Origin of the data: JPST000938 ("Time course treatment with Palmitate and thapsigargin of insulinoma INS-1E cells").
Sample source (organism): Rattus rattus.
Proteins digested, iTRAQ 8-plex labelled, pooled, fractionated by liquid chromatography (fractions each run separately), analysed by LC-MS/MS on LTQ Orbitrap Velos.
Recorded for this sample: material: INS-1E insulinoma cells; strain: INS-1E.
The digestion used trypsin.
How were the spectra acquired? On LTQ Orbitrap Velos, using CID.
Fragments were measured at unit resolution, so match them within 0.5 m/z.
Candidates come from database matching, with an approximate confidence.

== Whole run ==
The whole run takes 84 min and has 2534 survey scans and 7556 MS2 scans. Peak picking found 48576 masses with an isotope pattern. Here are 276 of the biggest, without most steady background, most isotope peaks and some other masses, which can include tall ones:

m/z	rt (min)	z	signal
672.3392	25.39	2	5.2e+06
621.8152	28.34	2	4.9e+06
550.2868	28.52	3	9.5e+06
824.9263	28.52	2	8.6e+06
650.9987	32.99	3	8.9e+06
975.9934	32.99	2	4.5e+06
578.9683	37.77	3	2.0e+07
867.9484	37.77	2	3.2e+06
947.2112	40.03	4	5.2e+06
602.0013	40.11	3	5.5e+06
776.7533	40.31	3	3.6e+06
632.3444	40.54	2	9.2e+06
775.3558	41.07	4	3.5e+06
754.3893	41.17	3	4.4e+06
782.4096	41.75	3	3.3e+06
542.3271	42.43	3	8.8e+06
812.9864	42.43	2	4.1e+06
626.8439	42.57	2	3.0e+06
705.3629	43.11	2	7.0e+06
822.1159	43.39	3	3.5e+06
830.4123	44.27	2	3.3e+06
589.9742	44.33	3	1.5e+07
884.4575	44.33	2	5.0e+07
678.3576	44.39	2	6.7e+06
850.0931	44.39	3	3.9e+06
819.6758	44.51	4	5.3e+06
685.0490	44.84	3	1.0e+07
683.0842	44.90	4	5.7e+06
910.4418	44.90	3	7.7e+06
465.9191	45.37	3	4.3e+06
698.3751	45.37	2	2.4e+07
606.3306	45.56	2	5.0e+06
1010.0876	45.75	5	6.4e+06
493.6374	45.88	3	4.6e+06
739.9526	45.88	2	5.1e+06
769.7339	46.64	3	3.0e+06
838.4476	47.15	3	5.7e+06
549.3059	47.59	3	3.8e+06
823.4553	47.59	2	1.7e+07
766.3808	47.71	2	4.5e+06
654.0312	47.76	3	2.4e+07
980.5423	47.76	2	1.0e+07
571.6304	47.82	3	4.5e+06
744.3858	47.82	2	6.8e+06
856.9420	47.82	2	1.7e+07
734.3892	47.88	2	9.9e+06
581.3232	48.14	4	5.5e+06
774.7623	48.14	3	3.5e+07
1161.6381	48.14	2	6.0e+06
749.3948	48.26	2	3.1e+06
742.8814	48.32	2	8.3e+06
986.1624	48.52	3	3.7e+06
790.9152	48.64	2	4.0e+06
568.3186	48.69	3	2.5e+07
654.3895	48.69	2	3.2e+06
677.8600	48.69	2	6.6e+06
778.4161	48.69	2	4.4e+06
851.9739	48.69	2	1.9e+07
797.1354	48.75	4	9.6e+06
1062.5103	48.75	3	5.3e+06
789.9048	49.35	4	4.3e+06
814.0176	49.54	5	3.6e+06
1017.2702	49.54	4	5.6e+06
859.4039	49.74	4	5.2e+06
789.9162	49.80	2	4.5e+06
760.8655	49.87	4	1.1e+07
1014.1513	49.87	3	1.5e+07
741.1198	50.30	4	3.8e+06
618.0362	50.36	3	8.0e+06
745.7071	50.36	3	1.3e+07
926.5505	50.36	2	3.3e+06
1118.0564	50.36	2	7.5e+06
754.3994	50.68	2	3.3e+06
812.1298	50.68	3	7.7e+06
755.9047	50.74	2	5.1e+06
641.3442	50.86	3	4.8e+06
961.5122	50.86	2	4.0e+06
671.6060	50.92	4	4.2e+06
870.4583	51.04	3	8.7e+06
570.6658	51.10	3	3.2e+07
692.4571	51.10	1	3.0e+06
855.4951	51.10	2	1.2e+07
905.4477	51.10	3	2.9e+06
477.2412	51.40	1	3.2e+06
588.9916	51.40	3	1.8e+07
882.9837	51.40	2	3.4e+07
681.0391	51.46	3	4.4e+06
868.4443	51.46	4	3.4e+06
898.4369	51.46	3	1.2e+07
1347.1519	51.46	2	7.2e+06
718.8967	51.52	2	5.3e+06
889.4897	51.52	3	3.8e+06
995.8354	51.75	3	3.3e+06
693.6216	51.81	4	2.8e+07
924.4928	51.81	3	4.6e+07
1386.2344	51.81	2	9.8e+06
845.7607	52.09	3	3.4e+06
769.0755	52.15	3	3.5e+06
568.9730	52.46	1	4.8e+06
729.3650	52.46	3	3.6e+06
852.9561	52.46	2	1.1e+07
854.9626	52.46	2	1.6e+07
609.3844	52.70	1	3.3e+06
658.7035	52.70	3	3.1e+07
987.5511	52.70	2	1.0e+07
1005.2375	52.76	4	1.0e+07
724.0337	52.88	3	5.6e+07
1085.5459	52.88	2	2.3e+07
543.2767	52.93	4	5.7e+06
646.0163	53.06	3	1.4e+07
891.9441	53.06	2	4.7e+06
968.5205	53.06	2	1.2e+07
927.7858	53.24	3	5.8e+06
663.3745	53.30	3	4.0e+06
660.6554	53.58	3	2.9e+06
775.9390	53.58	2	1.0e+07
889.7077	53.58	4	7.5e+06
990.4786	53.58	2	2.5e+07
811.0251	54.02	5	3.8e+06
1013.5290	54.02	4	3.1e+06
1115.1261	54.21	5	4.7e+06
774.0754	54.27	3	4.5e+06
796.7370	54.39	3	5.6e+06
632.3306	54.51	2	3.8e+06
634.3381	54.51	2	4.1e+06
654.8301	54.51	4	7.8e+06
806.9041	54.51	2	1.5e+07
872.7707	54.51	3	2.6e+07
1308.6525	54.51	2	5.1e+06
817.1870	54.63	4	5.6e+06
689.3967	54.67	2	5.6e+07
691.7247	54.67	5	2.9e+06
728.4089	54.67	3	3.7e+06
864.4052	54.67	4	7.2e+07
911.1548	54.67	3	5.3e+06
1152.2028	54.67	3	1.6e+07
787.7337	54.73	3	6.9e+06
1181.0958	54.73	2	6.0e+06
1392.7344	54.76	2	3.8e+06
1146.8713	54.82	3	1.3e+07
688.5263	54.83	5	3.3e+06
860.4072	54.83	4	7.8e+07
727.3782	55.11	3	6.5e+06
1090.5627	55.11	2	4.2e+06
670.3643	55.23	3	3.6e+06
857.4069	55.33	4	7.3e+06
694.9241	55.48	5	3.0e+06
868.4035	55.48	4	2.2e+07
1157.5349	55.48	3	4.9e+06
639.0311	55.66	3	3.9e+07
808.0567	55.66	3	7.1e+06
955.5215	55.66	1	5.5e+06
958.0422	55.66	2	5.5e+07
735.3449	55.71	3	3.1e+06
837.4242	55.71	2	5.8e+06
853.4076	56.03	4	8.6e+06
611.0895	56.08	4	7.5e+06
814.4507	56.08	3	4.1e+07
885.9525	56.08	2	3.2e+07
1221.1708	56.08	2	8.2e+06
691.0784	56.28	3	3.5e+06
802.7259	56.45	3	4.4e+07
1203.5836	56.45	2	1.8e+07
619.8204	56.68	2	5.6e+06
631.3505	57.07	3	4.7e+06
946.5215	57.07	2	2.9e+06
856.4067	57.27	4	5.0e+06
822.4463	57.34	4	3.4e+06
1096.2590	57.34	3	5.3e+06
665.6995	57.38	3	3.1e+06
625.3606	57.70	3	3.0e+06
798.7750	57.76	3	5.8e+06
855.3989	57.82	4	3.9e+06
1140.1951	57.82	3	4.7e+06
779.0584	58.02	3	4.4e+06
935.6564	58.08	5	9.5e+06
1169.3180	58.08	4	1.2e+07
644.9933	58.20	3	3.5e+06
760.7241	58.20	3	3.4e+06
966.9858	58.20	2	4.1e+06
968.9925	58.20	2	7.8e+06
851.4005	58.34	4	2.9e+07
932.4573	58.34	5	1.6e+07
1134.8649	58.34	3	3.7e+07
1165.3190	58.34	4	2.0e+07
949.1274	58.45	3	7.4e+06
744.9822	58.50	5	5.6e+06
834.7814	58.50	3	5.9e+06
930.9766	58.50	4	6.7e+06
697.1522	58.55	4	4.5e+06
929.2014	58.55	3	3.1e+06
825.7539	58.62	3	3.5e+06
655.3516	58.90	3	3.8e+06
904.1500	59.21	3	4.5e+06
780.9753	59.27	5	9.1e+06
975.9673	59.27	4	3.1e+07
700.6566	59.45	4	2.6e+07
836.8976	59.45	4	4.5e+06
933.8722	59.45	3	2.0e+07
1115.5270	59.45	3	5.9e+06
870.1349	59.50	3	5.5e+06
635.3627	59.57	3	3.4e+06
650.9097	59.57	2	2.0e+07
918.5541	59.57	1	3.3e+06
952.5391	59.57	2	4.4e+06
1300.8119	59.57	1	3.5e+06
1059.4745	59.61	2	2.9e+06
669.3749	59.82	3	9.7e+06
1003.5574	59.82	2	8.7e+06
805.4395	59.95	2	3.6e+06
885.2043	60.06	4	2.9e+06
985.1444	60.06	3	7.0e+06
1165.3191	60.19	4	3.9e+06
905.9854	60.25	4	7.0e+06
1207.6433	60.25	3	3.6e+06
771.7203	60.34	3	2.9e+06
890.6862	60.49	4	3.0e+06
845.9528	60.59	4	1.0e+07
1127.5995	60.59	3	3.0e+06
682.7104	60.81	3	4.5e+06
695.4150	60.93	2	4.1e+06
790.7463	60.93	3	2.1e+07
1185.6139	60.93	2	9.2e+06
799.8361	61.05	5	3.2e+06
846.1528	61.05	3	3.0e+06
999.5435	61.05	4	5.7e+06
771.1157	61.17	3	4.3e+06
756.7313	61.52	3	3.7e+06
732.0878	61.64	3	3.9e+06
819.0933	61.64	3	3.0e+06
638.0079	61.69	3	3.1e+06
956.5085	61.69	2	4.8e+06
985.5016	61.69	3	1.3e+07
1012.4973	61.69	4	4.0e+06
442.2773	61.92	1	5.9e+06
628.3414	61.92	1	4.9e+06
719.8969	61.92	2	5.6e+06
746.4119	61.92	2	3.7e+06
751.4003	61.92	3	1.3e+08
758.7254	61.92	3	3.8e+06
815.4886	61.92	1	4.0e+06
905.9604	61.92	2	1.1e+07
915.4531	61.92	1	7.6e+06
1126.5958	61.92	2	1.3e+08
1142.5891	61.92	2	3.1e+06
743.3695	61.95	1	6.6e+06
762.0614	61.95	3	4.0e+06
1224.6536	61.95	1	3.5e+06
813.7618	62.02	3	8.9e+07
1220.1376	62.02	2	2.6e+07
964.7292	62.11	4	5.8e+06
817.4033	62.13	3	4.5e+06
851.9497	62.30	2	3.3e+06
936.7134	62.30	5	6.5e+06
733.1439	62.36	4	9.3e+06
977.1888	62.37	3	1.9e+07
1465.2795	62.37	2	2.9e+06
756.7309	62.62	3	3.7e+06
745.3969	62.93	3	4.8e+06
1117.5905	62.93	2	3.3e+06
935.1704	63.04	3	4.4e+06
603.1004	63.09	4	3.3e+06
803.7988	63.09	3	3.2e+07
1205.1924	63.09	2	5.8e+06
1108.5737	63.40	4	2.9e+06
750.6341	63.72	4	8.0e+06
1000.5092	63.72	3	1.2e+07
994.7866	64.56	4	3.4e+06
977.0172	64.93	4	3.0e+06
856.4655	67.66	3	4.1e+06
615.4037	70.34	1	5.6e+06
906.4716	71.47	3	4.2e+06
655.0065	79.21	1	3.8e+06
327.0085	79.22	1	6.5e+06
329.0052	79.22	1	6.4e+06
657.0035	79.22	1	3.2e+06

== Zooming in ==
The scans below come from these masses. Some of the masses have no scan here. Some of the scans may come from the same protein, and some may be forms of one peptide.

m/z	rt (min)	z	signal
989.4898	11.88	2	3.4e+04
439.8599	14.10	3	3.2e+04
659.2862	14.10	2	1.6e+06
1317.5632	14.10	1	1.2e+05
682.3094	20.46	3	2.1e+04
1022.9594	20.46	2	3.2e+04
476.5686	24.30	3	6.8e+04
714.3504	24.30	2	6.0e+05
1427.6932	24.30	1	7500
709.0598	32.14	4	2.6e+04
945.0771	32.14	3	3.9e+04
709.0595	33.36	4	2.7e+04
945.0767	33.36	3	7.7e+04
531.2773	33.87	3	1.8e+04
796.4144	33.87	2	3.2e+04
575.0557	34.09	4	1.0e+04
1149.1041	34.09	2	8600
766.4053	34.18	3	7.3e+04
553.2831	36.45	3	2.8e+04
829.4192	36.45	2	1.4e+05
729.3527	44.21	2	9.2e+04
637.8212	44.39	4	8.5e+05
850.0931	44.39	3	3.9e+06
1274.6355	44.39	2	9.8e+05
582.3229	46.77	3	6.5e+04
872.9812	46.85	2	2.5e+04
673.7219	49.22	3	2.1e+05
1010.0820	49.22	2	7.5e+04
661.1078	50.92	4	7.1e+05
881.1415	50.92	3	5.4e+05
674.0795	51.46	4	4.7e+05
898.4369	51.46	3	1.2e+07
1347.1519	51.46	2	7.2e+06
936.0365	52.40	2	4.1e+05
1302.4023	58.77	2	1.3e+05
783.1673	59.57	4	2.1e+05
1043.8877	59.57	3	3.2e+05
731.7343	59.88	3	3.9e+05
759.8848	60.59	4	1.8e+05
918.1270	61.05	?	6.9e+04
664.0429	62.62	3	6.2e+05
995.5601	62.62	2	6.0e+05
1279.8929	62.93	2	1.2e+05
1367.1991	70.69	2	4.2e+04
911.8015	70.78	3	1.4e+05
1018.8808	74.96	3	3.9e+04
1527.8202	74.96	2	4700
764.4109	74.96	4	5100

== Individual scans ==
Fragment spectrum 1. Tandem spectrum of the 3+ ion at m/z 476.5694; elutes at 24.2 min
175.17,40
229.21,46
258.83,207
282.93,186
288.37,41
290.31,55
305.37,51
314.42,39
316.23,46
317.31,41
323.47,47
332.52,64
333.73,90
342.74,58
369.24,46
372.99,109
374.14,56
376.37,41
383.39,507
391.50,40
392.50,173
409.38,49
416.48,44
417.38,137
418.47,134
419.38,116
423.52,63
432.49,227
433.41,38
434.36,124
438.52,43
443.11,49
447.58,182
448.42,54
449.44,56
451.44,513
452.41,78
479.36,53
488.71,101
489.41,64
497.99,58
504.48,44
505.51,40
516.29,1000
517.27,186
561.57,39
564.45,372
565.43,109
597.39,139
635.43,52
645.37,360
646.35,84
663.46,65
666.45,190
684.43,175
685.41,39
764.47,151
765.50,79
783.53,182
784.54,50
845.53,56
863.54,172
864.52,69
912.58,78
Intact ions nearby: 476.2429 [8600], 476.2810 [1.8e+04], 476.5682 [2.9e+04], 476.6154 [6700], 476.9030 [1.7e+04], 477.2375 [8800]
Potential peptides:
  (+304.21)-EYSVEPEDR | 99%
Annotated peaks:
  516.29 y4
  383.39 b4-H2O^2
  645.37 y5
  258.83 y4^2
  666.45 b3-H2O
  517.27 y4+i
  783.53 b4
  684.43 b3
  392.50 b4^2
  597.39 b2
  434.36 b1
  372.99 y6^2
  646.35 y5+i
  912.58 b5
  497.99 y8^2
  290.31 y2
  784.54 b4+i
  323.47 y5^2
  416.48 y7^2
  175.17 y1
  685.41 b3+i

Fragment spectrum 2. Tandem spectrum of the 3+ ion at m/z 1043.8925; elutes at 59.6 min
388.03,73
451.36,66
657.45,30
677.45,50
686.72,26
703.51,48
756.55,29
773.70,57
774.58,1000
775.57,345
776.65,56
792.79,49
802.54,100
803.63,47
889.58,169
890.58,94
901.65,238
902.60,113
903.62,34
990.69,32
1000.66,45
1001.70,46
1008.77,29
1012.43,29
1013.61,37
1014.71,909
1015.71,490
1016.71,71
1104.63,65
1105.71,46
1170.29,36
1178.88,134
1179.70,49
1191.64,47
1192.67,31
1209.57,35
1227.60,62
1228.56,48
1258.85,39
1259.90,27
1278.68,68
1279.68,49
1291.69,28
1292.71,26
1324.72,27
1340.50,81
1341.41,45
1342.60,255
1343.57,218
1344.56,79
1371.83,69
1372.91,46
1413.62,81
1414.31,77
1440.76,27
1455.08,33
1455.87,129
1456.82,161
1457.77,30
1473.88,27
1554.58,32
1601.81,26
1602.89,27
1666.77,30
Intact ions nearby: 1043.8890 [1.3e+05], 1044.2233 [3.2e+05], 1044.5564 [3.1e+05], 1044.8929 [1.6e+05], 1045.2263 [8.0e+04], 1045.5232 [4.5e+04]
Potential peptides:
  (+304.21)-GNVQVVIPFLTESYSSSQDPPEK(+304.21) | 99%
Annotated peaks:
  774.58 y4
  1014.71 b7
  1015.71 b7+i
  775.57 y4+i
  901.65 b6
  889.58 y5
  1178.88 b19^2
  1455.87 b11-NH3
  902.60 b6+i
  802.54 b5
  890.58 y5+i
  1340.50 b22^2
  1371.83 b10
  1278.68 y9
  451.36 y1
  1104.63 y7
  677.45 y3
  1279.68 y9+i
  703.51 b4
  803.63 b5+i
  1191.64 y8
  1372.91 b10+i
  1105.71 y7+i
  1000.66 y6-NH3
  1258.85 b9
  1013.61 b16^2
  1192.67 y8+i
  1259.90 b9+i

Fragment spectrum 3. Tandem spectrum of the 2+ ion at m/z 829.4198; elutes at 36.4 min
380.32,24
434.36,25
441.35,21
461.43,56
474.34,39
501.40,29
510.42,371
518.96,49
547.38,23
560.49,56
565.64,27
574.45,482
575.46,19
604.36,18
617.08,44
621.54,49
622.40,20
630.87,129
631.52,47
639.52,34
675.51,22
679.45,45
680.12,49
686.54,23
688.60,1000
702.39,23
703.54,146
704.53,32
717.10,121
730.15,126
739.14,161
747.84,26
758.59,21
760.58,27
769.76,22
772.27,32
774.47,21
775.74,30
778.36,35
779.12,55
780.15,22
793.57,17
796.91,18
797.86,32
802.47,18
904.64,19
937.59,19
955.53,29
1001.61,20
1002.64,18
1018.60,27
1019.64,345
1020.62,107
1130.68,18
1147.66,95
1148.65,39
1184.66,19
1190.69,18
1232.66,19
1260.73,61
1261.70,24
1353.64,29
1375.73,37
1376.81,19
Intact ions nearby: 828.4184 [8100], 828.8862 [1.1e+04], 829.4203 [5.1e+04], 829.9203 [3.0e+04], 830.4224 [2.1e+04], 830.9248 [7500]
Potential peptides:
  (+304.21)-RIEGSGDQIDTY | 99%
Annotated peaks:
  688.60 b10^2
  574.45 b2
  510.42 b7^2
  1019.64 b7
  739.14 b11^2
  703.54 b3
  630.87 b9^2
  730.15 b11-H2O^2
  1020.62 b7+i
  1147.66 b8
  1260.73 b9
  461.43 b1
  1148.65 b8+i
  1375.73 b10
  704.53 b3+i
  955.53 y9
  760.58 b4
  1261.70 b9+i
  686.54 b3-NH3
  675.51 a3
  1001.61 b7-H2O
  575.46 b2+i
  1376.81 b10+i
  904.64 b6

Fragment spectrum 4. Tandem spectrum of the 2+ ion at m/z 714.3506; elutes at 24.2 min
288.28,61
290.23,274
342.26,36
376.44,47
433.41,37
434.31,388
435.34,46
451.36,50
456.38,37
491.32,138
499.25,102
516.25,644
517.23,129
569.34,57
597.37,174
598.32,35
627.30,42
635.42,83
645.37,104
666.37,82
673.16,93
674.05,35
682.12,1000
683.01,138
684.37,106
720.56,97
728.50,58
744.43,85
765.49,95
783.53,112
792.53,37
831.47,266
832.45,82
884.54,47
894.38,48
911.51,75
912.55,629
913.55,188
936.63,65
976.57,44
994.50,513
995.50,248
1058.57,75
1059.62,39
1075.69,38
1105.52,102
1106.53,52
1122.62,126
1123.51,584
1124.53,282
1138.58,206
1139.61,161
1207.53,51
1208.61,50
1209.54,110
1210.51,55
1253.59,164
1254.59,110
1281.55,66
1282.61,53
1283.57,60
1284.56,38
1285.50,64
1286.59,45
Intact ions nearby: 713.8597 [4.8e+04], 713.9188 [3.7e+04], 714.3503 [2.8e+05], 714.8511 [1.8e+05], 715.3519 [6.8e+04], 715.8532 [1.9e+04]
The same neutral mass as scan 1, at another charge and at about the same time. Recurring here: that scan's b1, b2, b3, b4, b5, y2, y4 and y5.
Potential peptides:
  (+304.21)-EYSVEPEDR | 99%
Annotated peaks:
  516.25 y4
  912.55 b5
  994.50 y8
  434.31 b1
  290.23 y2
  831.47 y7
  995.50 y8+i
  1138.58 b7
  913.55 b5+i
  597.37 b2
  1253.59 b8
  1139.61 b7+i
  517.23 y4+i
  783.53 b4
  1254.59 b8+i
  684.37 b3
  645.37 y5
  499.25 y4-NH3
  765.49 b4-H2O
  744.43 y6
  832.45 y7+i
  666.37 b3-H2O
  569.34 a2
  884.54 a5
  435.34 b1+i
  976.57 y8-H2O
  627.30 y5-H2O
  598.32 b2+i

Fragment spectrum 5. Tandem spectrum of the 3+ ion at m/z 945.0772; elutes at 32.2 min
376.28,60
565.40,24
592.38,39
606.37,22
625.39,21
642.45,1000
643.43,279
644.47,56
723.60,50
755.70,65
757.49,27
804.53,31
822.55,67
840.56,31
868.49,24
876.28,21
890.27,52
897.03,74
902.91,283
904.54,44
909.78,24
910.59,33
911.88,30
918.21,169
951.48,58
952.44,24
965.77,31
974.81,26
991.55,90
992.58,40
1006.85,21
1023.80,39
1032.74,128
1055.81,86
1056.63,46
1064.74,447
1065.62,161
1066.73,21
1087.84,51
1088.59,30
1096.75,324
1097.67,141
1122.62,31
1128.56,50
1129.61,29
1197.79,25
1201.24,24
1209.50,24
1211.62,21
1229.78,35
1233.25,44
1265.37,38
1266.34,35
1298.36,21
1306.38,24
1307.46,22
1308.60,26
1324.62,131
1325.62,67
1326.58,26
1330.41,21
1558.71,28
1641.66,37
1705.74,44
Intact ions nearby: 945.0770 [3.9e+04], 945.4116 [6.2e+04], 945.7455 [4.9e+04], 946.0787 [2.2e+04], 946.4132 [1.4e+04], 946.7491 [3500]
Potential peptides:
  (+304.21)-ASETEENGSDSFM(+15.99)HSM(+15.99)DPQLER | 99%
Annotated peaks:
  642.45 y5
  1096.75 b17^2
  643.43 y5+i
  1324.62 b10
  991.55 y8
  822.55 b5
  1325.62 b10+i
  376.28 b1
  951.48 b6
  1128.56 y9
  904.54 y7
  1705.74 b13
  992.58 y8+i
  592.38 b3
  1229.78 y21^2
  1122.62 b8
  1129.61 y9+i
  1558.71 b12
  757.49 y6
  952.44 b6+i
  625.39 y5-NH3

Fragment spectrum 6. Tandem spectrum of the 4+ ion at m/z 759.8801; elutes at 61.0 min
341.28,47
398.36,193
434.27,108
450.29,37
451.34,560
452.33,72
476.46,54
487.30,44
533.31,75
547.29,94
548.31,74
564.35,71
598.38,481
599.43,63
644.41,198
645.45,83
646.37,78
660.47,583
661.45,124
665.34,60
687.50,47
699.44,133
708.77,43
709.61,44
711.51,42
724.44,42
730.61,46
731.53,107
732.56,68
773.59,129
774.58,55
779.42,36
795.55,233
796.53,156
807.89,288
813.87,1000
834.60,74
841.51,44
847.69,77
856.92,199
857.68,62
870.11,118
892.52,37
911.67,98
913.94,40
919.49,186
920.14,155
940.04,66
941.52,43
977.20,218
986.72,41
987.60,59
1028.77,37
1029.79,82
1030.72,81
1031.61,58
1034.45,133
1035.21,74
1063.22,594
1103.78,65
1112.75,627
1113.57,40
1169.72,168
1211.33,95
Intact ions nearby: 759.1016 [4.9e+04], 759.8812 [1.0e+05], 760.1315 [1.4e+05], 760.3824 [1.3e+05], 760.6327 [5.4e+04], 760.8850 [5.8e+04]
Potential peptides:
  (+304.21)-GSTDNLM(+15.99)DDIERAVDDGVNTFK(+304.21) | 99%
Annotated peaks:
  1112.75 b18^2
  1063.22 b17^2
  451.34 y1
  598.38 y2
  795.55 y4-H2O
  977.20 b15^2
  919.49 b14^2
  1169.72 b19^2
  796.53 y4-H2O+i
  1034.45 b16^2
  699.44 y3
  870.11 b13^2
  434.27 y1-NH3
  1211.33 b20-H2O^2
  834.60 b12^2
  452.33 y1+i
  599.43 y2+i
  665.34 b4
  892.52 b6
  779.42 b5

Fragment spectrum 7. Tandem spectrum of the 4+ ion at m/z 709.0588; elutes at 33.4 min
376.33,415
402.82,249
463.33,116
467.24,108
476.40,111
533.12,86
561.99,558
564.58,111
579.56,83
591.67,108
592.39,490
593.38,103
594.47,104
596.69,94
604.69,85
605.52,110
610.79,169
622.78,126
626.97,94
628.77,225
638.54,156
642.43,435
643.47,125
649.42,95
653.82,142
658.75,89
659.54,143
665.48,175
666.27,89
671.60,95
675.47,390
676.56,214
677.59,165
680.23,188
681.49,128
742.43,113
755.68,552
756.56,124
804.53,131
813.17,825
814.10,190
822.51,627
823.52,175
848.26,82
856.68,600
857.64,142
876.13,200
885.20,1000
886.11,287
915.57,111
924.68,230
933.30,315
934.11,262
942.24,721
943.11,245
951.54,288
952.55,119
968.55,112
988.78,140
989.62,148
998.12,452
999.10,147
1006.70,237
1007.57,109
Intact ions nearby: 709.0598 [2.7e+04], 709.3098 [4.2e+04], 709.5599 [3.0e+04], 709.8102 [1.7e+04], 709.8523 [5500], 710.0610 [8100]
Same neutral mass as scan 5, in a different charge state. Recurring here: scan 5's b1, b3, b5, b6 and y5.
Potential peptides:
  (+304.21)-ASETEENGSDSFM(+15.99)HSM(+15.99)DPQLER | 99%
Annotated peaks:
  885.20 y15^2
  813.17 y13^2
  942.24 y16^2
  822.51 b5
  856.68 y14^2
  755.68 y12^2
  592.39 b3
  642.43 y5
  376.33 b1
  675.47 b4-H2O
  951.54 b6
  1006.70 y17^2
  676.56 b4-H2O+i
  823.52 b5+i
  638.54 y10^2
  643.47 y5+i
  952.55 b6+i
  463.33 b2
  593.38 b3+i

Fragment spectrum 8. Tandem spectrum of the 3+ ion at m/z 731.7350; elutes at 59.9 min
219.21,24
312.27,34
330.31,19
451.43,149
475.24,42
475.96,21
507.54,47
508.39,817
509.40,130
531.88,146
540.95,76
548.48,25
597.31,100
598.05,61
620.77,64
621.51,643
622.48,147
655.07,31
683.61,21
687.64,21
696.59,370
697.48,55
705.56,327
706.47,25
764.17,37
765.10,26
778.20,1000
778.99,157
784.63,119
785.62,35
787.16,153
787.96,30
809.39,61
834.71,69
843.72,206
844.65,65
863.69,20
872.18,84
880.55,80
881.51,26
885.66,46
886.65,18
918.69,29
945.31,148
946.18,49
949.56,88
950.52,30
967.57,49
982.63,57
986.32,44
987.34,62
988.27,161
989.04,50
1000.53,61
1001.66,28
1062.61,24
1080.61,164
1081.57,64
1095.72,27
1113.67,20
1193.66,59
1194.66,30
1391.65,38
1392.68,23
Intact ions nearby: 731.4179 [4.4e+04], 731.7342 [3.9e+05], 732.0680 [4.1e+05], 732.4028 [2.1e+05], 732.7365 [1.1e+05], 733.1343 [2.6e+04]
Potential peptides:
  (+304.21)-DM(+15.99)LEASILDTYLGK(+304.21) | 99%
Annotated peaks:
  778.20 b11-H2O^2
  508.39 y2
  621.51 y3
  696.59 b10-H2O^2
  705.56 b10^2
  843.72 b12^2
  1080.61 b7
  787.16 b11^2
  451.43 y1
  622.48 y3+i
  531.88 b7-H2O^2
  509.40 y2+i
  784.63 y4
  597.31 b8^2
  949.56 b6-H2O
  872.18 b13^2
  880.55 b5
  540.95 b7^2
  1081.57 b7+i
  1000.53 y6
  809.39 b4
  1193.66 b8
  982.63 y6-H2O
  967.57 b6
  885.66 y5
  785.62 y4+i
  655.07 b9^2
  1194.66 b8+i
  950.52 b6-H2O+i
  1001.66 y6+i
  1095.72 y7-H2O
  881.51 b5+i
  548.48 y7-H2O^2
  1062.61 b7-H2O
  1113.67 y7
  886.65 y5+i

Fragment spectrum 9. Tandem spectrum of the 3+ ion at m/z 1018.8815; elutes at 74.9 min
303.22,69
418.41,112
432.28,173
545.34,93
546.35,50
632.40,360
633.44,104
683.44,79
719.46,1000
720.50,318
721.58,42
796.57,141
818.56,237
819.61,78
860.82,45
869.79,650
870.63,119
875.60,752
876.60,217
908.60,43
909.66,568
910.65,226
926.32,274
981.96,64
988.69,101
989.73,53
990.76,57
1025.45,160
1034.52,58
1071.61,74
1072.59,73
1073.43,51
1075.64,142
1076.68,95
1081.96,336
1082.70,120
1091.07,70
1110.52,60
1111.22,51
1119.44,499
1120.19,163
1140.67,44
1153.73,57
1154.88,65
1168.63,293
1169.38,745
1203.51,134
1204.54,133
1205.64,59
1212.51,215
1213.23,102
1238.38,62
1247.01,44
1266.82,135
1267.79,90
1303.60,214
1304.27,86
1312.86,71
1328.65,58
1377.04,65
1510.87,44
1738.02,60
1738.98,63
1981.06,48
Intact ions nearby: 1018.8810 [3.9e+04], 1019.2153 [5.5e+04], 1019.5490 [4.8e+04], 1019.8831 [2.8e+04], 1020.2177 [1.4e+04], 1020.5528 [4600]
Potential peptides:
  (+304.21)-ISGSFLPFLDENLLESLGVSSLEQR | 99%
Annotated peaks:
  719.46 y6
  875.60 y8
  869.79 b13^2
  909.66 b6
  1119.44 b18^2
  632.40 y5
  1081.96 b17-H2O^2
  720.50 y6+i
  1168.63 b19^2
  926.32 b14^2
  818.56 y7
  910.65 b6+i
  876.60 y8+i
  1212.51 b20^2
  432.28 y3
  1025.45 y18^2 or b16-H2O^2
  1075.64 y10
  796.57 b5
  1266.82 b9
  1203.51 b20-H2O^2 or y21^2
  418.41 b1
  633.44 y5+i
  988.69 y9 or b7-H2O
  1076.68 y10+i
  545.34 y4
  1267.79 b9+i
  819.61 y7+i
  303.22 y2
  1377.04 b23^2
  1738.98 b13+i
  1238.38 y22-H2O^2
  1738.02 b13
  1153.73 b8
  990.76 b15^2
  1510.87 b11

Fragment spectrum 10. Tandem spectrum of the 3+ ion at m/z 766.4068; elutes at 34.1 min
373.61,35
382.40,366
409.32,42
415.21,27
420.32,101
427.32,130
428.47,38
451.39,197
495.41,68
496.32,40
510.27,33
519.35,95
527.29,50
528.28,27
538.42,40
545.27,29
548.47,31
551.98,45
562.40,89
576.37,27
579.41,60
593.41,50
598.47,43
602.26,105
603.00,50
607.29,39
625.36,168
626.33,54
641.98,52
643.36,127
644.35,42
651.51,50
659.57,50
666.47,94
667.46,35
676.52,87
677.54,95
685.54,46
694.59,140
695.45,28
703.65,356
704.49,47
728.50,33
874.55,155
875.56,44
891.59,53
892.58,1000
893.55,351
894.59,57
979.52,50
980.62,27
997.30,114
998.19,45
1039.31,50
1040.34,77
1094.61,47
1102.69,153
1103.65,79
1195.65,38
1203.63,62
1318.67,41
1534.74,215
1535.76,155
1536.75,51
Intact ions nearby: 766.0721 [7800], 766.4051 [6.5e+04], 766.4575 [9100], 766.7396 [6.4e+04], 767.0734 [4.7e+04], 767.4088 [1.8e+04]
Potential peptides:
  (+304.21)-DVGTSQPLTDSEPSQK(+304.21) | 99%
Annotated peaks:
  892.58 y5 or b6
  382.40 y4^2
  703.65 y10^2 or b11^2
  1534.74 b12
  451.39 y1
  1535.76 b12+i
  874.55 b6-H2O or y5-H2O
  1102.69 b8
  694.59 b11-H2O^2 or y10-H2O^2
  602.26 b9^2
  420.32 b1
  519.35 b2
  677.54 b4
  666.47 y3
  562.40 y2-NH3
  1103.65 b8+i
  1203.63 b9
  579.41 y2
  593.41 b9-H2O^2
  979.52 y6
  1094.61 y7
  551.98 b8^2
  598.47 y8^2
  1318.67 b10
  1195.65 y8
  667.46 y3+i
  576.37 b3
  980.62 y6+i

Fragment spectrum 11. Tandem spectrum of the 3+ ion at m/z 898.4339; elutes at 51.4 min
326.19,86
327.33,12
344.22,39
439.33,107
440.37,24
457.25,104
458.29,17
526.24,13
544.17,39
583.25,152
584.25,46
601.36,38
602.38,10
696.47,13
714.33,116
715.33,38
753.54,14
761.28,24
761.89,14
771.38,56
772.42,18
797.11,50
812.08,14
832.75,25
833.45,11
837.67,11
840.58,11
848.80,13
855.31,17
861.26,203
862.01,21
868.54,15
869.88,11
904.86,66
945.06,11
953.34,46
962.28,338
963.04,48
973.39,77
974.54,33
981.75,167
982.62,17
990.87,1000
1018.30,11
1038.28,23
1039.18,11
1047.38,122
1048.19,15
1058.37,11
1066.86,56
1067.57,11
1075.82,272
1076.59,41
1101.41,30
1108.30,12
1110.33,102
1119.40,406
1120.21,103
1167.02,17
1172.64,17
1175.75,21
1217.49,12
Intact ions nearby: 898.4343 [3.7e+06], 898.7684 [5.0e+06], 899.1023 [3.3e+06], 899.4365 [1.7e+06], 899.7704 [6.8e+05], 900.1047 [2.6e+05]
Potential peptides:
  (+42.01)-AETLSGLGDSGAASAAAVSSAASETGTRR | 90%
Annotated peaks:
  990.87 y22^2
  1119.40 y25^2
  962.28 y21^2
  1075.82 y24^2
  861.26 y19^2
  981.75 y22-H2O^2 or y22-NH3^2
  583.25 b6-H2O
  1047.38 y23^2
  714.33 b7
  439.33 y8^2
  457.25 b4
  1110.33 y25-H2O^2 or y25-NH3^2
  326.19 b3-H2O
  973.39 b10
  771.38 b8
  797.11 y17^2
  584.25 b6-H2O+i
  544.17 b5
  344.22 b3
  715.33 b7+i
  601.36 b6
  974.54 b10+i
  1101.41 b12
  761.28 y16^2
  1175.75 y26^2
  772.42 b8+i
  458.29 b4+i
  602.38 b6+i

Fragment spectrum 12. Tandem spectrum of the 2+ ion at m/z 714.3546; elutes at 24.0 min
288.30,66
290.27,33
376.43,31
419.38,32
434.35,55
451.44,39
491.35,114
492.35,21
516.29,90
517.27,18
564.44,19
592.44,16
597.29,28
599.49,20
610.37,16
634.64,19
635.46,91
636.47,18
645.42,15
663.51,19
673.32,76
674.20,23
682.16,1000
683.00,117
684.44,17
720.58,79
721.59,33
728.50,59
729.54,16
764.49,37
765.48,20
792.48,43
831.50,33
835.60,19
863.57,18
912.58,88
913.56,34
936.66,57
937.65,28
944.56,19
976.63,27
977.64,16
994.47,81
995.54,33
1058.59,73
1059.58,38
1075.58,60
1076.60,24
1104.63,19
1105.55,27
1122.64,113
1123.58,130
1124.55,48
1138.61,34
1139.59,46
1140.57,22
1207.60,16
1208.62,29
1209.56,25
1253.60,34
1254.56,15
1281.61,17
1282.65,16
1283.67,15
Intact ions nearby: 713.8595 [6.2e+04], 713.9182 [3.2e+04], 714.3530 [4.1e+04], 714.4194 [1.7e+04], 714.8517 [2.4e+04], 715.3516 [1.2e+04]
Same precursor as scan 4 and at about the same time. The peaks in common include scan 4's b2, b5, b7, b8, y2, y4, y7 and y8.
Potential peptides:
  (+304.21)-EYSVEPEDR | 90%
Annotated peaks:
  516.29 y4
  912.58 b5
  994.47 y8
  434.35 b1
  913.56 b5+i
  1253.60 b8
  1138.61 b7
  831.50 y7
  290.27 y2
  995.54 y8+i
  419.38 y3
  597.29 b2
  517.27 y4+i
  1254.56 b8+i

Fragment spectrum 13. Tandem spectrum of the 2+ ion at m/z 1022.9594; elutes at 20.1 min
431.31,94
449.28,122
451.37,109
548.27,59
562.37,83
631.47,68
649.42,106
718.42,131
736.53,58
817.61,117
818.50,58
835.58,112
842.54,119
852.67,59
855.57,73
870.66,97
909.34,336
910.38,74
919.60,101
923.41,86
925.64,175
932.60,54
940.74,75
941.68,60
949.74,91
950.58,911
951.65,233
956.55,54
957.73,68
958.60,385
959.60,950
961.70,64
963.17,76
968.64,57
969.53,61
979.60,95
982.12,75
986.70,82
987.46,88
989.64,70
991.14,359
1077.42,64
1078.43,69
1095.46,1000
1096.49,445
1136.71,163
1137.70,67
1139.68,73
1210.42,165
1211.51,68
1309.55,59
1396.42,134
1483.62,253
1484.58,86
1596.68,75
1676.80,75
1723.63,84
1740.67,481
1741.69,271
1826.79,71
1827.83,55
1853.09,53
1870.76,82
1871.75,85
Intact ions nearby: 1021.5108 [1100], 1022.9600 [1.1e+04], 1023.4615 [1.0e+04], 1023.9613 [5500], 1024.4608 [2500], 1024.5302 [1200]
Potential peptides:
  (+304.21)-GSISSVDGESC(+57.02)NGSNDR | 99%
Annotated peaks:
  1095.46 y10
  950.58 b7
  1096.49 y10+i
  909.34 y8
  1483.62 y14
  951.65 b7+i
  1210.42 y11
  1136.71 b9
  1396.42 y13
  718.42 b5-H2O
  449.28 b2
  842.54 y16^2
  817.61 b6-H2O
  835.58 b6
  649.42 b4
  979.60 a8
  431.31 b2-H2O
  1484.58 y14+i
  1871.75 b16+i
  562.37 b3
  1870.76 b16
  1596.68 y15
  910.38 y8+i
  989.64 b8-H2O
  1078.43 y10-NH3
  631.47 b4-H2O
  1211.51 y11+i
  1137.70 b9+i
  1077.42 y10-H2O
  1309.55 y12
  548.27 y5
  736.53 b5
  932.60 b7-H2O

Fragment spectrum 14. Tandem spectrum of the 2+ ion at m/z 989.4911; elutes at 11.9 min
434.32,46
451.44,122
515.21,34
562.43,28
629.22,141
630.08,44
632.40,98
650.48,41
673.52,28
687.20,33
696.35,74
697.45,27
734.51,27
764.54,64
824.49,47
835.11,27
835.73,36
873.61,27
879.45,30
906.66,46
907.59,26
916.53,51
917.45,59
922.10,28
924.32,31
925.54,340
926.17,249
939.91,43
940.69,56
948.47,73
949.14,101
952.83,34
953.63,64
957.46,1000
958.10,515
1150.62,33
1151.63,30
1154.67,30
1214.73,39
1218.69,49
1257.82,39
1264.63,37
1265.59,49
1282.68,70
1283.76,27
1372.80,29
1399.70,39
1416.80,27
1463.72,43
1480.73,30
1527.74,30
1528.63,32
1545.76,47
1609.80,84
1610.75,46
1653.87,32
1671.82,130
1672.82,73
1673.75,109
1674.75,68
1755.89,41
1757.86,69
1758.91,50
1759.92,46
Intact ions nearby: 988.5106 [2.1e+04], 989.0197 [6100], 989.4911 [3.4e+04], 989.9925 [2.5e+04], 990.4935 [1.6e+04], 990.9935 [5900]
Potential peptides:
  (+304.21)-EM(+15.99)DQTM(+15.99)AANAQK(+304.21) | 99%
Annotated peaks:
  925.54 b5
  451.44 y1
  632.40 y3-H2O
  696.35 b3
  1282.68 y9
  764.54 y4
  824.49 b4
  906.66 y6
  650.48 y3
  1214.73 b8
  1399.70 b10
  1154.67 y8
  562.43 y2-NH3
  697.45 b3+i
  1283.76 y9+i

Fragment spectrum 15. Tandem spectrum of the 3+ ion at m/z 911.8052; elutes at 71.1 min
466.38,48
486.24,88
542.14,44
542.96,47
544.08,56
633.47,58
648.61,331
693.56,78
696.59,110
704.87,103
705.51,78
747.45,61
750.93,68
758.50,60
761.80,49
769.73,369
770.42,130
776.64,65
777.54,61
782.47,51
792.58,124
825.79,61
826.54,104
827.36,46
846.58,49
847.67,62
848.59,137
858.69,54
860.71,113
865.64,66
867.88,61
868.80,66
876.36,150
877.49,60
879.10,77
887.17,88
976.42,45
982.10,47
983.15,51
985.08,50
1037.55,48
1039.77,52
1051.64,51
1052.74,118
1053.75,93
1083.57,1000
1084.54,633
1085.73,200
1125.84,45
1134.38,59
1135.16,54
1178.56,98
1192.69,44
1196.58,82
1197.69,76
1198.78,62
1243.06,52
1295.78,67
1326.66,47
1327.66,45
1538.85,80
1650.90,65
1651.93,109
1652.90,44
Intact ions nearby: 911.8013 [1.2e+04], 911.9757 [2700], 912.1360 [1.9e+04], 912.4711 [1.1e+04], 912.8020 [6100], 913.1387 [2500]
Potential peptides:
  (+304.21)-HITDQQGRSPLNVC(+57.02)EENK(+304.21) | 90%
Annotated peaks:
  769.73 b11^2
  876.36 b13^2
  1651.93 b12
  826.54 b12^2
  1178.56 y7-H2O
  1196.58 y7
  1197.69 y7+i
  747.45 y10^2
  1039.77 y15^2
  542.96 b7^2
  982.10 y14^2
  1652.90 b12+i

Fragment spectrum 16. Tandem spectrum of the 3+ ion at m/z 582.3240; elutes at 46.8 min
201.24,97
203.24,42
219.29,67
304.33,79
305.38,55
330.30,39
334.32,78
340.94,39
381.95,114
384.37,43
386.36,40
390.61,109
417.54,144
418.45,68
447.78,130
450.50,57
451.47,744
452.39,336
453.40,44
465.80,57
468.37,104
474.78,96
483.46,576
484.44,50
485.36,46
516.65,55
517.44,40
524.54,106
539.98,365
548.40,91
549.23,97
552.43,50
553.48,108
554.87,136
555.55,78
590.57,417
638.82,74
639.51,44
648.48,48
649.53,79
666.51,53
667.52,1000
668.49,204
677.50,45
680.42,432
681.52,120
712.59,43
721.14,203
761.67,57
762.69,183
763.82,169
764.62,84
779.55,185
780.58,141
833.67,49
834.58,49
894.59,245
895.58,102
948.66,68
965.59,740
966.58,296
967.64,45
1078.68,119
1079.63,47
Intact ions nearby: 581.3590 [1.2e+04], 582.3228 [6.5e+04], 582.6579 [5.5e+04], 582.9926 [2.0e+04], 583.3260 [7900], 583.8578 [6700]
Potential peptides:
  (+304.21)-M(+15.99)IDVDALTDK(+304.21) | 99%
Annotated peaks:
  667.52 y3
  451.47 y1
  965.59 b6
  483.46 b6^2
  680.42 b3
  590.57 b8^2
  539.98 b7^2
  894.59 b5
  668.49 y3+i
  779.55 b4
  417.54 y5-H2O^2
  780.58 y4
  447.78 b5^2
  681.52 b3+i
  1078.68 b7
  524.54 y7-H2O^2
  895.58 b5+i
  548.40 y2-H2O
  649.53 y3-H2O
  334.32 y3^2
  948.66 y6-H2O
  1079.63 b7+i

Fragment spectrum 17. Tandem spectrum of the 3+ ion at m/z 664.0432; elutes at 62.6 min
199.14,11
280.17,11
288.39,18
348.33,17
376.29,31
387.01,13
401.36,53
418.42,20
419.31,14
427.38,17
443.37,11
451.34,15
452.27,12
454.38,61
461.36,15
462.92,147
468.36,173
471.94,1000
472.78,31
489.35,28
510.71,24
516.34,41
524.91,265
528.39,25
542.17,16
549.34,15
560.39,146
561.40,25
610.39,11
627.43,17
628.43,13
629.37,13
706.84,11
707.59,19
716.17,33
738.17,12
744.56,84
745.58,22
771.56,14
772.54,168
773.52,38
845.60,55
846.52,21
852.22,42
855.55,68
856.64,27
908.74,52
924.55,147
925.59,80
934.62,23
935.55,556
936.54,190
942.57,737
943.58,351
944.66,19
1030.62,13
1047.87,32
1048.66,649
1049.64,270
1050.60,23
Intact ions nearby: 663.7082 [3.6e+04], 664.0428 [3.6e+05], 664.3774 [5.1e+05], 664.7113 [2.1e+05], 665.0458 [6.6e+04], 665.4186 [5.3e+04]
Potential peptides:
  (+304.21)-IAAPDYIPTVEDILR | 99%
Annotated peaks:
  471.94 y8^2
  942.57 y8
  1048.66 b7
  935.55 b6
  943.58 y8+i
  1049.64 b7+i
  524.91 b7^2
  936.54 b6+i
  468.36 b6^2
  772.54 b5
  462.92 y8-H2O^2
  924.55 y8-H2O
  560.39 b3
  744.56 y6 or a5
  925.59 y8-H2O+i
  845.60 y7
  401.36 y3
  908.74 b14^2
  852.22 b13^2
  516.34 y4
  773.52 b5+i
  716.17 y12^2
  489.35 b2
  561.40 b3+i
  528.39 y9^2
  846.52 y7+i

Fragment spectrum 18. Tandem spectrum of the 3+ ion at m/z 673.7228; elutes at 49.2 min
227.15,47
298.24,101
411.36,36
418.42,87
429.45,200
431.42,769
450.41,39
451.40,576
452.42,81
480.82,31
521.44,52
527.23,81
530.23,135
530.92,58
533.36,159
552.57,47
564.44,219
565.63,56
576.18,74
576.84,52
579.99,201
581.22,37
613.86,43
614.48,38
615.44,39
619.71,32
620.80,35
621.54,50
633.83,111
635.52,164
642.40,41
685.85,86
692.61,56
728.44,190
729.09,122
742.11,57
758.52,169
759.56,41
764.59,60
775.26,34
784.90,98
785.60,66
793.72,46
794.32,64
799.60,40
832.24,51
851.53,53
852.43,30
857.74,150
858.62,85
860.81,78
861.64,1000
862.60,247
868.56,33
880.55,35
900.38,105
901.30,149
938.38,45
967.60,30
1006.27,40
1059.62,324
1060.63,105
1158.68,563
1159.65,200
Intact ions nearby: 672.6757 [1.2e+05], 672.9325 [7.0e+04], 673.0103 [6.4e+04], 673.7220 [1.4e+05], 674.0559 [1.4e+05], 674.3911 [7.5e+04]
Potential peptides:
  (+304.21)-LDPGAVSDVPEAIK(+304.21) | 99%
Annotated peaks:
  861.64 y5
  431.42 y5^2
  451.40 y1
  1158.68 b9
  1059.62 b8
  862.60 y5+i
  564.44 y2
  579.99 b9^2
  1159.65 b9+i
  429.45 b6^2
  728.44 b12^2
  758.52 b5
  635.52 y3
  533.36 b2
  1060.63 b8+i
  784.90 b13^2
  418.42 b1
  452.42 y1+i
  764.59 y4
  565.63 y2+i
  521.44 b8-H2O^2
  759.56 b5+i

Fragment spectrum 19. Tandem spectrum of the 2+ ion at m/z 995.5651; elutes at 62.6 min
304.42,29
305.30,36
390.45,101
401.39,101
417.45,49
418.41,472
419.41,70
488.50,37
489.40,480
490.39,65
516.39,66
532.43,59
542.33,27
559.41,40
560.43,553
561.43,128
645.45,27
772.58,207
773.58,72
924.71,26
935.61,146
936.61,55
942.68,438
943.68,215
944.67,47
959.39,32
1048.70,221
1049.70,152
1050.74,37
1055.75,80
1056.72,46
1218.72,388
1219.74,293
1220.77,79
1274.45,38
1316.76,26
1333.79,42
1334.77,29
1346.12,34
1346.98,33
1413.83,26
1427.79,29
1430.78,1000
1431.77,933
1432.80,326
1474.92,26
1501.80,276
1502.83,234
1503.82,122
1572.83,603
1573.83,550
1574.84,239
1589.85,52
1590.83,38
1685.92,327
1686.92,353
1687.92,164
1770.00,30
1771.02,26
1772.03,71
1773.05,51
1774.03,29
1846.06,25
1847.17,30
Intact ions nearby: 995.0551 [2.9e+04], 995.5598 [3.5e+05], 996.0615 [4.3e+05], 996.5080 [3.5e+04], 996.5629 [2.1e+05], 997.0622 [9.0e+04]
Same neutral mass as scan 17, at another charge and at about the same time. Recurring here: scan 17's b2, b3, b5, b6, b7, y3, y4 and y8.
Potential peptides:
  (+304.21)-IAAPDYIPTVEDILR | 99%
Annotated peaks:
  1430.78 y12
  1431.77 y12+i
  1572.83 y14
  560.43 b3
  1573.83 y14+i
  489.40 b2
  418.41 b1
  942.68 y8
  1218.72 y10
  1219.74 y10+i
  1501.80 y13
  1502.83 y13+i
  1048.70 b7
  943.68 y8+i
  772.58 b5
  1049.70 b7+i
  935.61 b6
  561.43 b3+i
  401.39 y3
  390.45 a1
  1055.75 y9
  773.58 b5+i
  419.41 b1+i
  516.39 y4
  490.39 b2+i
  532.43 a3
  936.61 b6+i
  1589.85 b12
  1056.72 y9+i
  1333.79 y11
  1590.83 b12+i
  1334.77 y11+i
  542.33 b3-H2O
  645.45 y5
  924.71 y8-H2O
  1474.92 b11
  1413.83 y12-NH3
  1316.76 y11-NH3

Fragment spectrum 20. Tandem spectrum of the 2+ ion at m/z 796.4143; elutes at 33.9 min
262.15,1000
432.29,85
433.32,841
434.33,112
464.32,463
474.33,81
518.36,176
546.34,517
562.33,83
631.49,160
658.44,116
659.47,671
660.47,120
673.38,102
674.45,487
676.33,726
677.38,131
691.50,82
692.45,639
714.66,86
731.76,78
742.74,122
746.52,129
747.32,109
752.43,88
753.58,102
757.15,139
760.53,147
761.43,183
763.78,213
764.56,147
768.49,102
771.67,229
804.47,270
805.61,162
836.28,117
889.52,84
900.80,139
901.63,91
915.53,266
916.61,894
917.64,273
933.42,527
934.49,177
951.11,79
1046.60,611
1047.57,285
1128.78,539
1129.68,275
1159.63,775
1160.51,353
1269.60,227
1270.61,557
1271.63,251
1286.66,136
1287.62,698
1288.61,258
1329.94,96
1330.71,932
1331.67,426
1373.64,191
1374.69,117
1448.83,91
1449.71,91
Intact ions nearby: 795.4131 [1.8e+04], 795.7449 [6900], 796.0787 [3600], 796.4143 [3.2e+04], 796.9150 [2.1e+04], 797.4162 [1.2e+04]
Potential peptides:
  (+304.21)-QLLEQPDSDSR | 99%
Annotated peaks:
  262.15 y2
  1330.71 b9
  916.61 b5
  433.32 b1
  1159.63 y10
  676.33 y6
  659.47 b3
  1046.60 y9
  1128.78 b7
  933.42 y8
  546.34 b2
  464.32 y4
  1331.67 b9+i
  1160.51 y10+i
  1047.57 y9+i
  1129.68 b7+i
  917.64 b5+i
  804.47 y7
  934.49 y8+i
  518.36 a2
  805.61 y7+i
  631.49 a3
  760.53 a4
  677.38 y6+i
  660.47 b3+i
  434.33 b1+i

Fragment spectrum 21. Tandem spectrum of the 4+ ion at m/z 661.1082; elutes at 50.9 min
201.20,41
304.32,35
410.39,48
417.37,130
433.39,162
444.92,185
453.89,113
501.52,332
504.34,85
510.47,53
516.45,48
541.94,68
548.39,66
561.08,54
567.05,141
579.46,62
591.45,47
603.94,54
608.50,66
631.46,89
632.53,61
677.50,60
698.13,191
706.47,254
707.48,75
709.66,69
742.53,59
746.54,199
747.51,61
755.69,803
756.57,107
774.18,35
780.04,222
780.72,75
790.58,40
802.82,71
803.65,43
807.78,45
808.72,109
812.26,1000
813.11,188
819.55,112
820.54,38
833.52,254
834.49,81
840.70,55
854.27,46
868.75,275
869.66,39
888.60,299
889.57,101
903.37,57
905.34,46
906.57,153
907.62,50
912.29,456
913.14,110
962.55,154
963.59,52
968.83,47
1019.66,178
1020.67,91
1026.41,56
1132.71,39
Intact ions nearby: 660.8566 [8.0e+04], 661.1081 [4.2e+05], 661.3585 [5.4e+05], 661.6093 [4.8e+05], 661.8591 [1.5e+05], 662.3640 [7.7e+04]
Potential peptides:
  (+304.21)-QASDLSLIDK(+304.21)ESDDVLER | 99%
Annotated peaks:
  812.26 y11^2
  755.69 y10^2
  912.29 y13^2
  888.60 b6-H2O
  868.75 y12^2
  706.47 b4
  833.52 y7
  746.54 y6
  698.13 y9^2
  1019.66 b7
  433.39 b1
  962.55 y8
  906.57 b6
  567.05 b8^2
  417.37 y3
  453.89 b6^2
  819.55 b5
  1020.67 b7+i
  631.46 y5
  504.34 b2 or y10^3
  834.49 y7+i
  707.48 b4+i
  747.51 y6+i
  840.70 b10^2
  963.59 y8+i
  907.62 b6+i
  516.45 y4
  591.45 b3
  968.83 y14^2
  905.34 b11^2
  1132.71 b8
  820.54 b5+i
  304.32 y2

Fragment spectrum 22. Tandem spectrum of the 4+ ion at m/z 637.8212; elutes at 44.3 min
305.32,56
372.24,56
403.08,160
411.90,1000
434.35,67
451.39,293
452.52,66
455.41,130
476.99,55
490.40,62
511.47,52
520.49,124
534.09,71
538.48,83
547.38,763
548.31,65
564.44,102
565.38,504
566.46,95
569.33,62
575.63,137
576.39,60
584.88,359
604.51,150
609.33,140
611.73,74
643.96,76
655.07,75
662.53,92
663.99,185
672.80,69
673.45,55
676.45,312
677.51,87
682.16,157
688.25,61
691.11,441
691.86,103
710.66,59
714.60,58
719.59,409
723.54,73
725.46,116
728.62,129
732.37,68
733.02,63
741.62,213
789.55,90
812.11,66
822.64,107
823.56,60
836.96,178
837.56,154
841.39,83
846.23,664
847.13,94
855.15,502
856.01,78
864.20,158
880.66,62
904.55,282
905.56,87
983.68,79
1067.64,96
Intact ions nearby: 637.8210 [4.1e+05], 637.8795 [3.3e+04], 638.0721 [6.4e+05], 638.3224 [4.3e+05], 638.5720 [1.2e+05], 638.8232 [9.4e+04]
Potential peptides:
  (+304.21)-EIEIDYTGTEPSSPC(+57.02)NK(+304.21) | 99%
Annotated peaks:
  411.90 y4^2
  547.38 b2 or y2-H2O
  565.38 y2
  855.15 b13-H2O^2
  691.11 y10^2
  719.59 b10-H2O^2
  584.88 b7^2
  676.45 b3
  451.39 y1
  904.55 b5
  741.62 y11^2
  663.99 b9^2
  864.20 b13^2
  604.51 b8-H2O^2
  455.41 y5^2
  728.62 b10^2
  725.46 y3
  822.64 y4
  1067.64 b6
  566.46 y2+i
  662.53 y9^2
  789.55 b4
  677.51 b3+i
  905.56 b5+i
  983.68 b15-H2O^2
  655.07 b9-H2O^2
  732.37 y11-H2O^2
  452.52 y1+i
  880.66 y13^2
  823.56 y4+i

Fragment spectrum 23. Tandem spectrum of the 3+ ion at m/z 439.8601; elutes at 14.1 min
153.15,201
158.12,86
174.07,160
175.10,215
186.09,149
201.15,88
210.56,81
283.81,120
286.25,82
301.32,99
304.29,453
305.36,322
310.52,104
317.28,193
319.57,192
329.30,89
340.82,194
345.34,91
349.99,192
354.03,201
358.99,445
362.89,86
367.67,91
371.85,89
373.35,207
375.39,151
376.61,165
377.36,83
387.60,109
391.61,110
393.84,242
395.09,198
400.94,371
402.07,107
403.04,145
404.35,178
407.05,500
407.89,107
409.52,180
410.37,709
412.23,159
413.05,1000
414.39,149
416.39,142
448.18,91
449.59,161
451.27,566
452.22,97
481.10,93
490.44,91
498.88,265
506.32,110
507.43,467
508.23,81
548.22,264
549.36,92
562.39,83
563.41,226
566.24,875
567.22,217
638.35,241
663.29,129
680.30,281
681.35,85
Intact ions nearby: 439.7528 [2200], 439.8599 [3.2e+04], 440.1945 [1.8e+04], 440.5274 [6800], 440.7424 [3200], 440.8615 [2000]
Potential peptides:
  (+304.21)-DW(+31.99)NDM(+15.99)ER | 85%
Annotated peaks:
  566.24 y4
  451.27 y3
  304.29 y2
  680.30 y5
  638.35 b2
  567.22 y4+i
  175.10 y1
  340.82 y5^2
  283.81 y4^2
  452.22 y3+i
  158.12 y1-NH3
  681.35 y5+i

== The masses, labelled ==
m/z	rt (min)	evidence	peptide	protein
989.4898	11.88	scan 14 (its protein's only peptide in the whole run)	(+304.21)-EM(+15.99)DQTM(+15.99)AANAQK(+304.21)	Cmpk1 (rests on one peptide)
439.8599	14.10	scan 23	(+304.21)-DW(+31.99)NDM(+15.99)ER	Actr1a
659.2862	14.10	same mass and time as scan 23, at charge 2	(+304.21)-DW(+31.99)NDM(+15.99)ER	Actr1a
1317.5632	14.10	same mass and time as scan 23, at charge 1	(+304.21)-DW(+31.99)NDM(+15.99)ER	Actr1a
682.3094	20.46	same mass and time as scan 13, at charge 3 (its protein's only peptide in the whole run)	(+304.21)-GSISSVDGESC(+57.02)NGSNDR	Tbc1d23 (rests on one peptide)
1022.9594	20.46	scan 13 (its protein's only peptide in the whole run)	(+304.21)-GSISSVDGESC(+57.02)NGSNDR	Tbc1d23 (rests on one peptide)
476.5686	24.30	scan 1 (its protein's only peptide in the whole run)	(+304.21)-EYSVEPEDR	Riox2 (rests on one peptide)
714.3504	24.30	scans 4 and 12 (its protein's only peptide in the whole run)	(+304.21)-EYSVEPEDR	Riox2 (rests on one peptide)
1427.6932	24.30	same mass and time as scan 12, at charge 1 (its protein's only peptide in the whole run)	(+304.21)-EYSVEPEDR	Riox2 (rests on one peptide)
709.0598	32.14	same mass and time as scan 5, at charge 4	(+304.21)-ASETEENGSDSFM(+15.99)HSM(+15.99)DPQLER	Dnm1
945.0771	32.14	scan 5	(+304.21)-ASETEENGSDSFM(+15.99)HSM(+15.99)DPQLER	Dnm1
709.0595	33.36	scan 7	(+304.21)-ASETEENGSDSFM(+15.99)HSM(+15.99)DPQLER	Dnm1
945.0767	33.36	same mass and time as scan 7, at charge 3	(+304.21)-ASETEENGSDSFM(+15.99)HSM(+15.99)DPQLER	Dnm1
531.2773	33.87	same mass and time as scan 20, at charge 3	(+304.21)-QLLEQPDSDSR	Utrn
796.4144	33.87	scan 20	(+304.21)-QLLEQPDSDSR	Utrn
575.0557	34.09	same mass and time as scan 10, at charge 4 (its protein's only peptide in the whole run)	(+304.21)-DVGTSQPLTDSEPSQK(+304.21)	Gpatch4 (rests on one peptide)
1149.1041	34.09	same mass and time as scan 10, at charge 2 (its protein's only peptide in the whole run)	(+304.21)-DVGTSQPLTDSEPSQK(+304.21)	Gpatch4 (rests on one peptide)
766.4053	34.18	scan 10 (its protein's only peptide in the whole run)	(+304.21)-DVGTSQPLTDSEPSQK(+304.21)	Gpatch4 (rests on one peptide)
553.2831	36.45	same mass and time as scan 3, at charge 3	(+304.21)-RIEGSGDQIDTY	Dnm1
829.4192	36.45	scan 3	(+304.21)-RIEGSGDQIDTY	Dnm1
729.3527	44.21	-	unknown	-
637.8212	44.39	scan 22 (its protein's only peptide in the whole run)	(+304.21)-EIEIDYTGTEPSSPC(+57.02)NK(+304.21)	Tmem30a (rests on one peptide)
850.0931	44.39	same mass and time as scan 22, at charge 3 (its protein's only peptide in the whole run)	(+304.21)-EIEIDYTGTEPSSPC(+57.02)NK(+304.21)	Tmem30a (rests on one peptide)
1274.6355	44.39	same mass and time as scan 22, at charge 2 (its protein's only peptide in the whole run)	(+304.21)-EIEIDYTGTEPSSPC(+57.02)NK(+304.21)	Tmem30a (rests on one peptide)
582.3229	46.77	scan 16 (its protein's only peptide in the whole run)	(+304.21)-M(+15.99)IDVDALTDK(+304.21)	Xpnpep1 (rests on one peptide)
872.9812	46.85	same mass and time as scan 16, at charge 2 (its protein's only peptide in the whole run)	(+304.21)-M(+15.99)IDVDALTDK(+304.21)	Xpnpep1 (rests on one peptide)
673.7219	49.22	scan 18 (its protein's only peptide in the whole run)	(+304.21)-LDPGAVSDVPEAIK(+304.21)	Pi4ka (rests on one peptide)
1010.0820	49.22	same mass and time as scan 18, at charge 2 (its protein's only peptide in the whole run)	(+304.21)-LDPGAVSDVPEAIK(+304.21)	Pi4ka (rests on one peptide)
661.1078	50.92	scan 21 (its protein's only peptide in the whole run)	(+304.21)-QASDLSLIDK(+304.21)ESDDVLER	Taf5 (rests on one peptide)
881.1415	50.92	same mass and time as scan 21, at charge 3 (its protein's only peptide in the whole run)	(+304.21)-QASDLSLIDK(+304.21)ESDDVLER	Taf5 (rests on one peptide)
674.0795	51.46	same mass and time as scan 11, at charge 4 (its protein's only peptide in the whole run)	(+42.01)-AETLSGLGDSGAASAAAVSSAASETGTRR	Safb (rests on one peptide)
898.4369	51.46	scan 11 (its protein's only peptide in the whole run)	(+42.01)-AETLSGLGDSGAASAAAVSSAASETGTRR	Safb (rests on one peptide)
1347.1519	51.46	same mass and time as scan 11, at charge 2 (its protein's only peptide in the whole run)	(+42.01)-AETLSGLGDSGAASAAAVSSAASETGTRR	Safb (rests on one peptide)
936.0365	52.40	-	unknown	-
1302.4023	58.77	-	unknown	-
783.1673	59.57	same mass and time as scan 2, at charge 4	(+304.21)-GNVQVVIPFLTESYSSSQDPPEK(+304.21)	Uba1
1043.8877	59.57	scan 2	(+304.21)-GNVQVVIPFLTESYSSSQDPPEK(+304.21)	Uba1
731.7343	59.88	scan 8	(+304.21)-DM(+15.99)LEASILDTYLGK(+304.21)	Cct8
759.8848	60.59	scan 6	(+304.21)-GSTDNLM(+15.99)DDIERAVDDGVNTFK(+304.21)	Cct8
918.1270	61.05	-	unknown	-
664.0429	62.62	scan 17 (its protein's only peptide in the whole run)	(+304.21)-IAAPDYIPTVEDILR	Gnaz (rests on one peptide)
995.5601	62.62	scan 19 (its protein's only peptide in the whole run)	(+304.21)-IAAPDYIPTVEDILR	Gnaz (rests on one peptide)
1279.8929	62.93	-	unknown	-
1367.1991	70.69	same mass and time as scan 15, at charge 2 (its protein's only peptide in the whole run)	(+304.21)-HITDQQGRSPLNVC(+57.02)EENK(+304.21)	Krit1 (rests on one peptide)
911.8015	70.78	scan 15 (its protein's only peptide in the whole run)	(+304.21)-HITDQQGRSPLNVC(+57.02)EENK(+304.21)	Krit1 (rests on one peptide)
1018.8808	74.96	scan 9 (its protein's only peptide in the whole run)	(+304.21)-ISGSFLPFLDENLLESLGVSSLEQR	Samhd1 (rests on one peptide)
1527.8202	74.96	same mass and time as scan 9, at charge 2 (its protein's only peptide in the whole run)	(+304.21)-ISGSFLPFLDENLLESLGVSSLEQR	Samhd1 (rests on one peptide)
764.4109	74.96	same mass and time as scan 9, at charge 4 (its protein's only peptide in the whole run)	(+304.21)-ISGSFLPFLDENLLESLGVSSLEQR	Samhd1 (rests on one peptide)

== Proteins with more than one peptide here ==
- Scans 3, 5 and 7: 2 peptides of Dynamin-1 (Dnm1, P21575, Rattus norvegicus). These scans cover residues 343-354 and 636-657 of its 864 residues.
- Scans 6 and 8: 2 peptides of T-complex protein 1 subunit theta (Cct8, D4ACB8, Rattus norvegicus). These scans cover residues 379-400 and 491-504 of its 548 residues.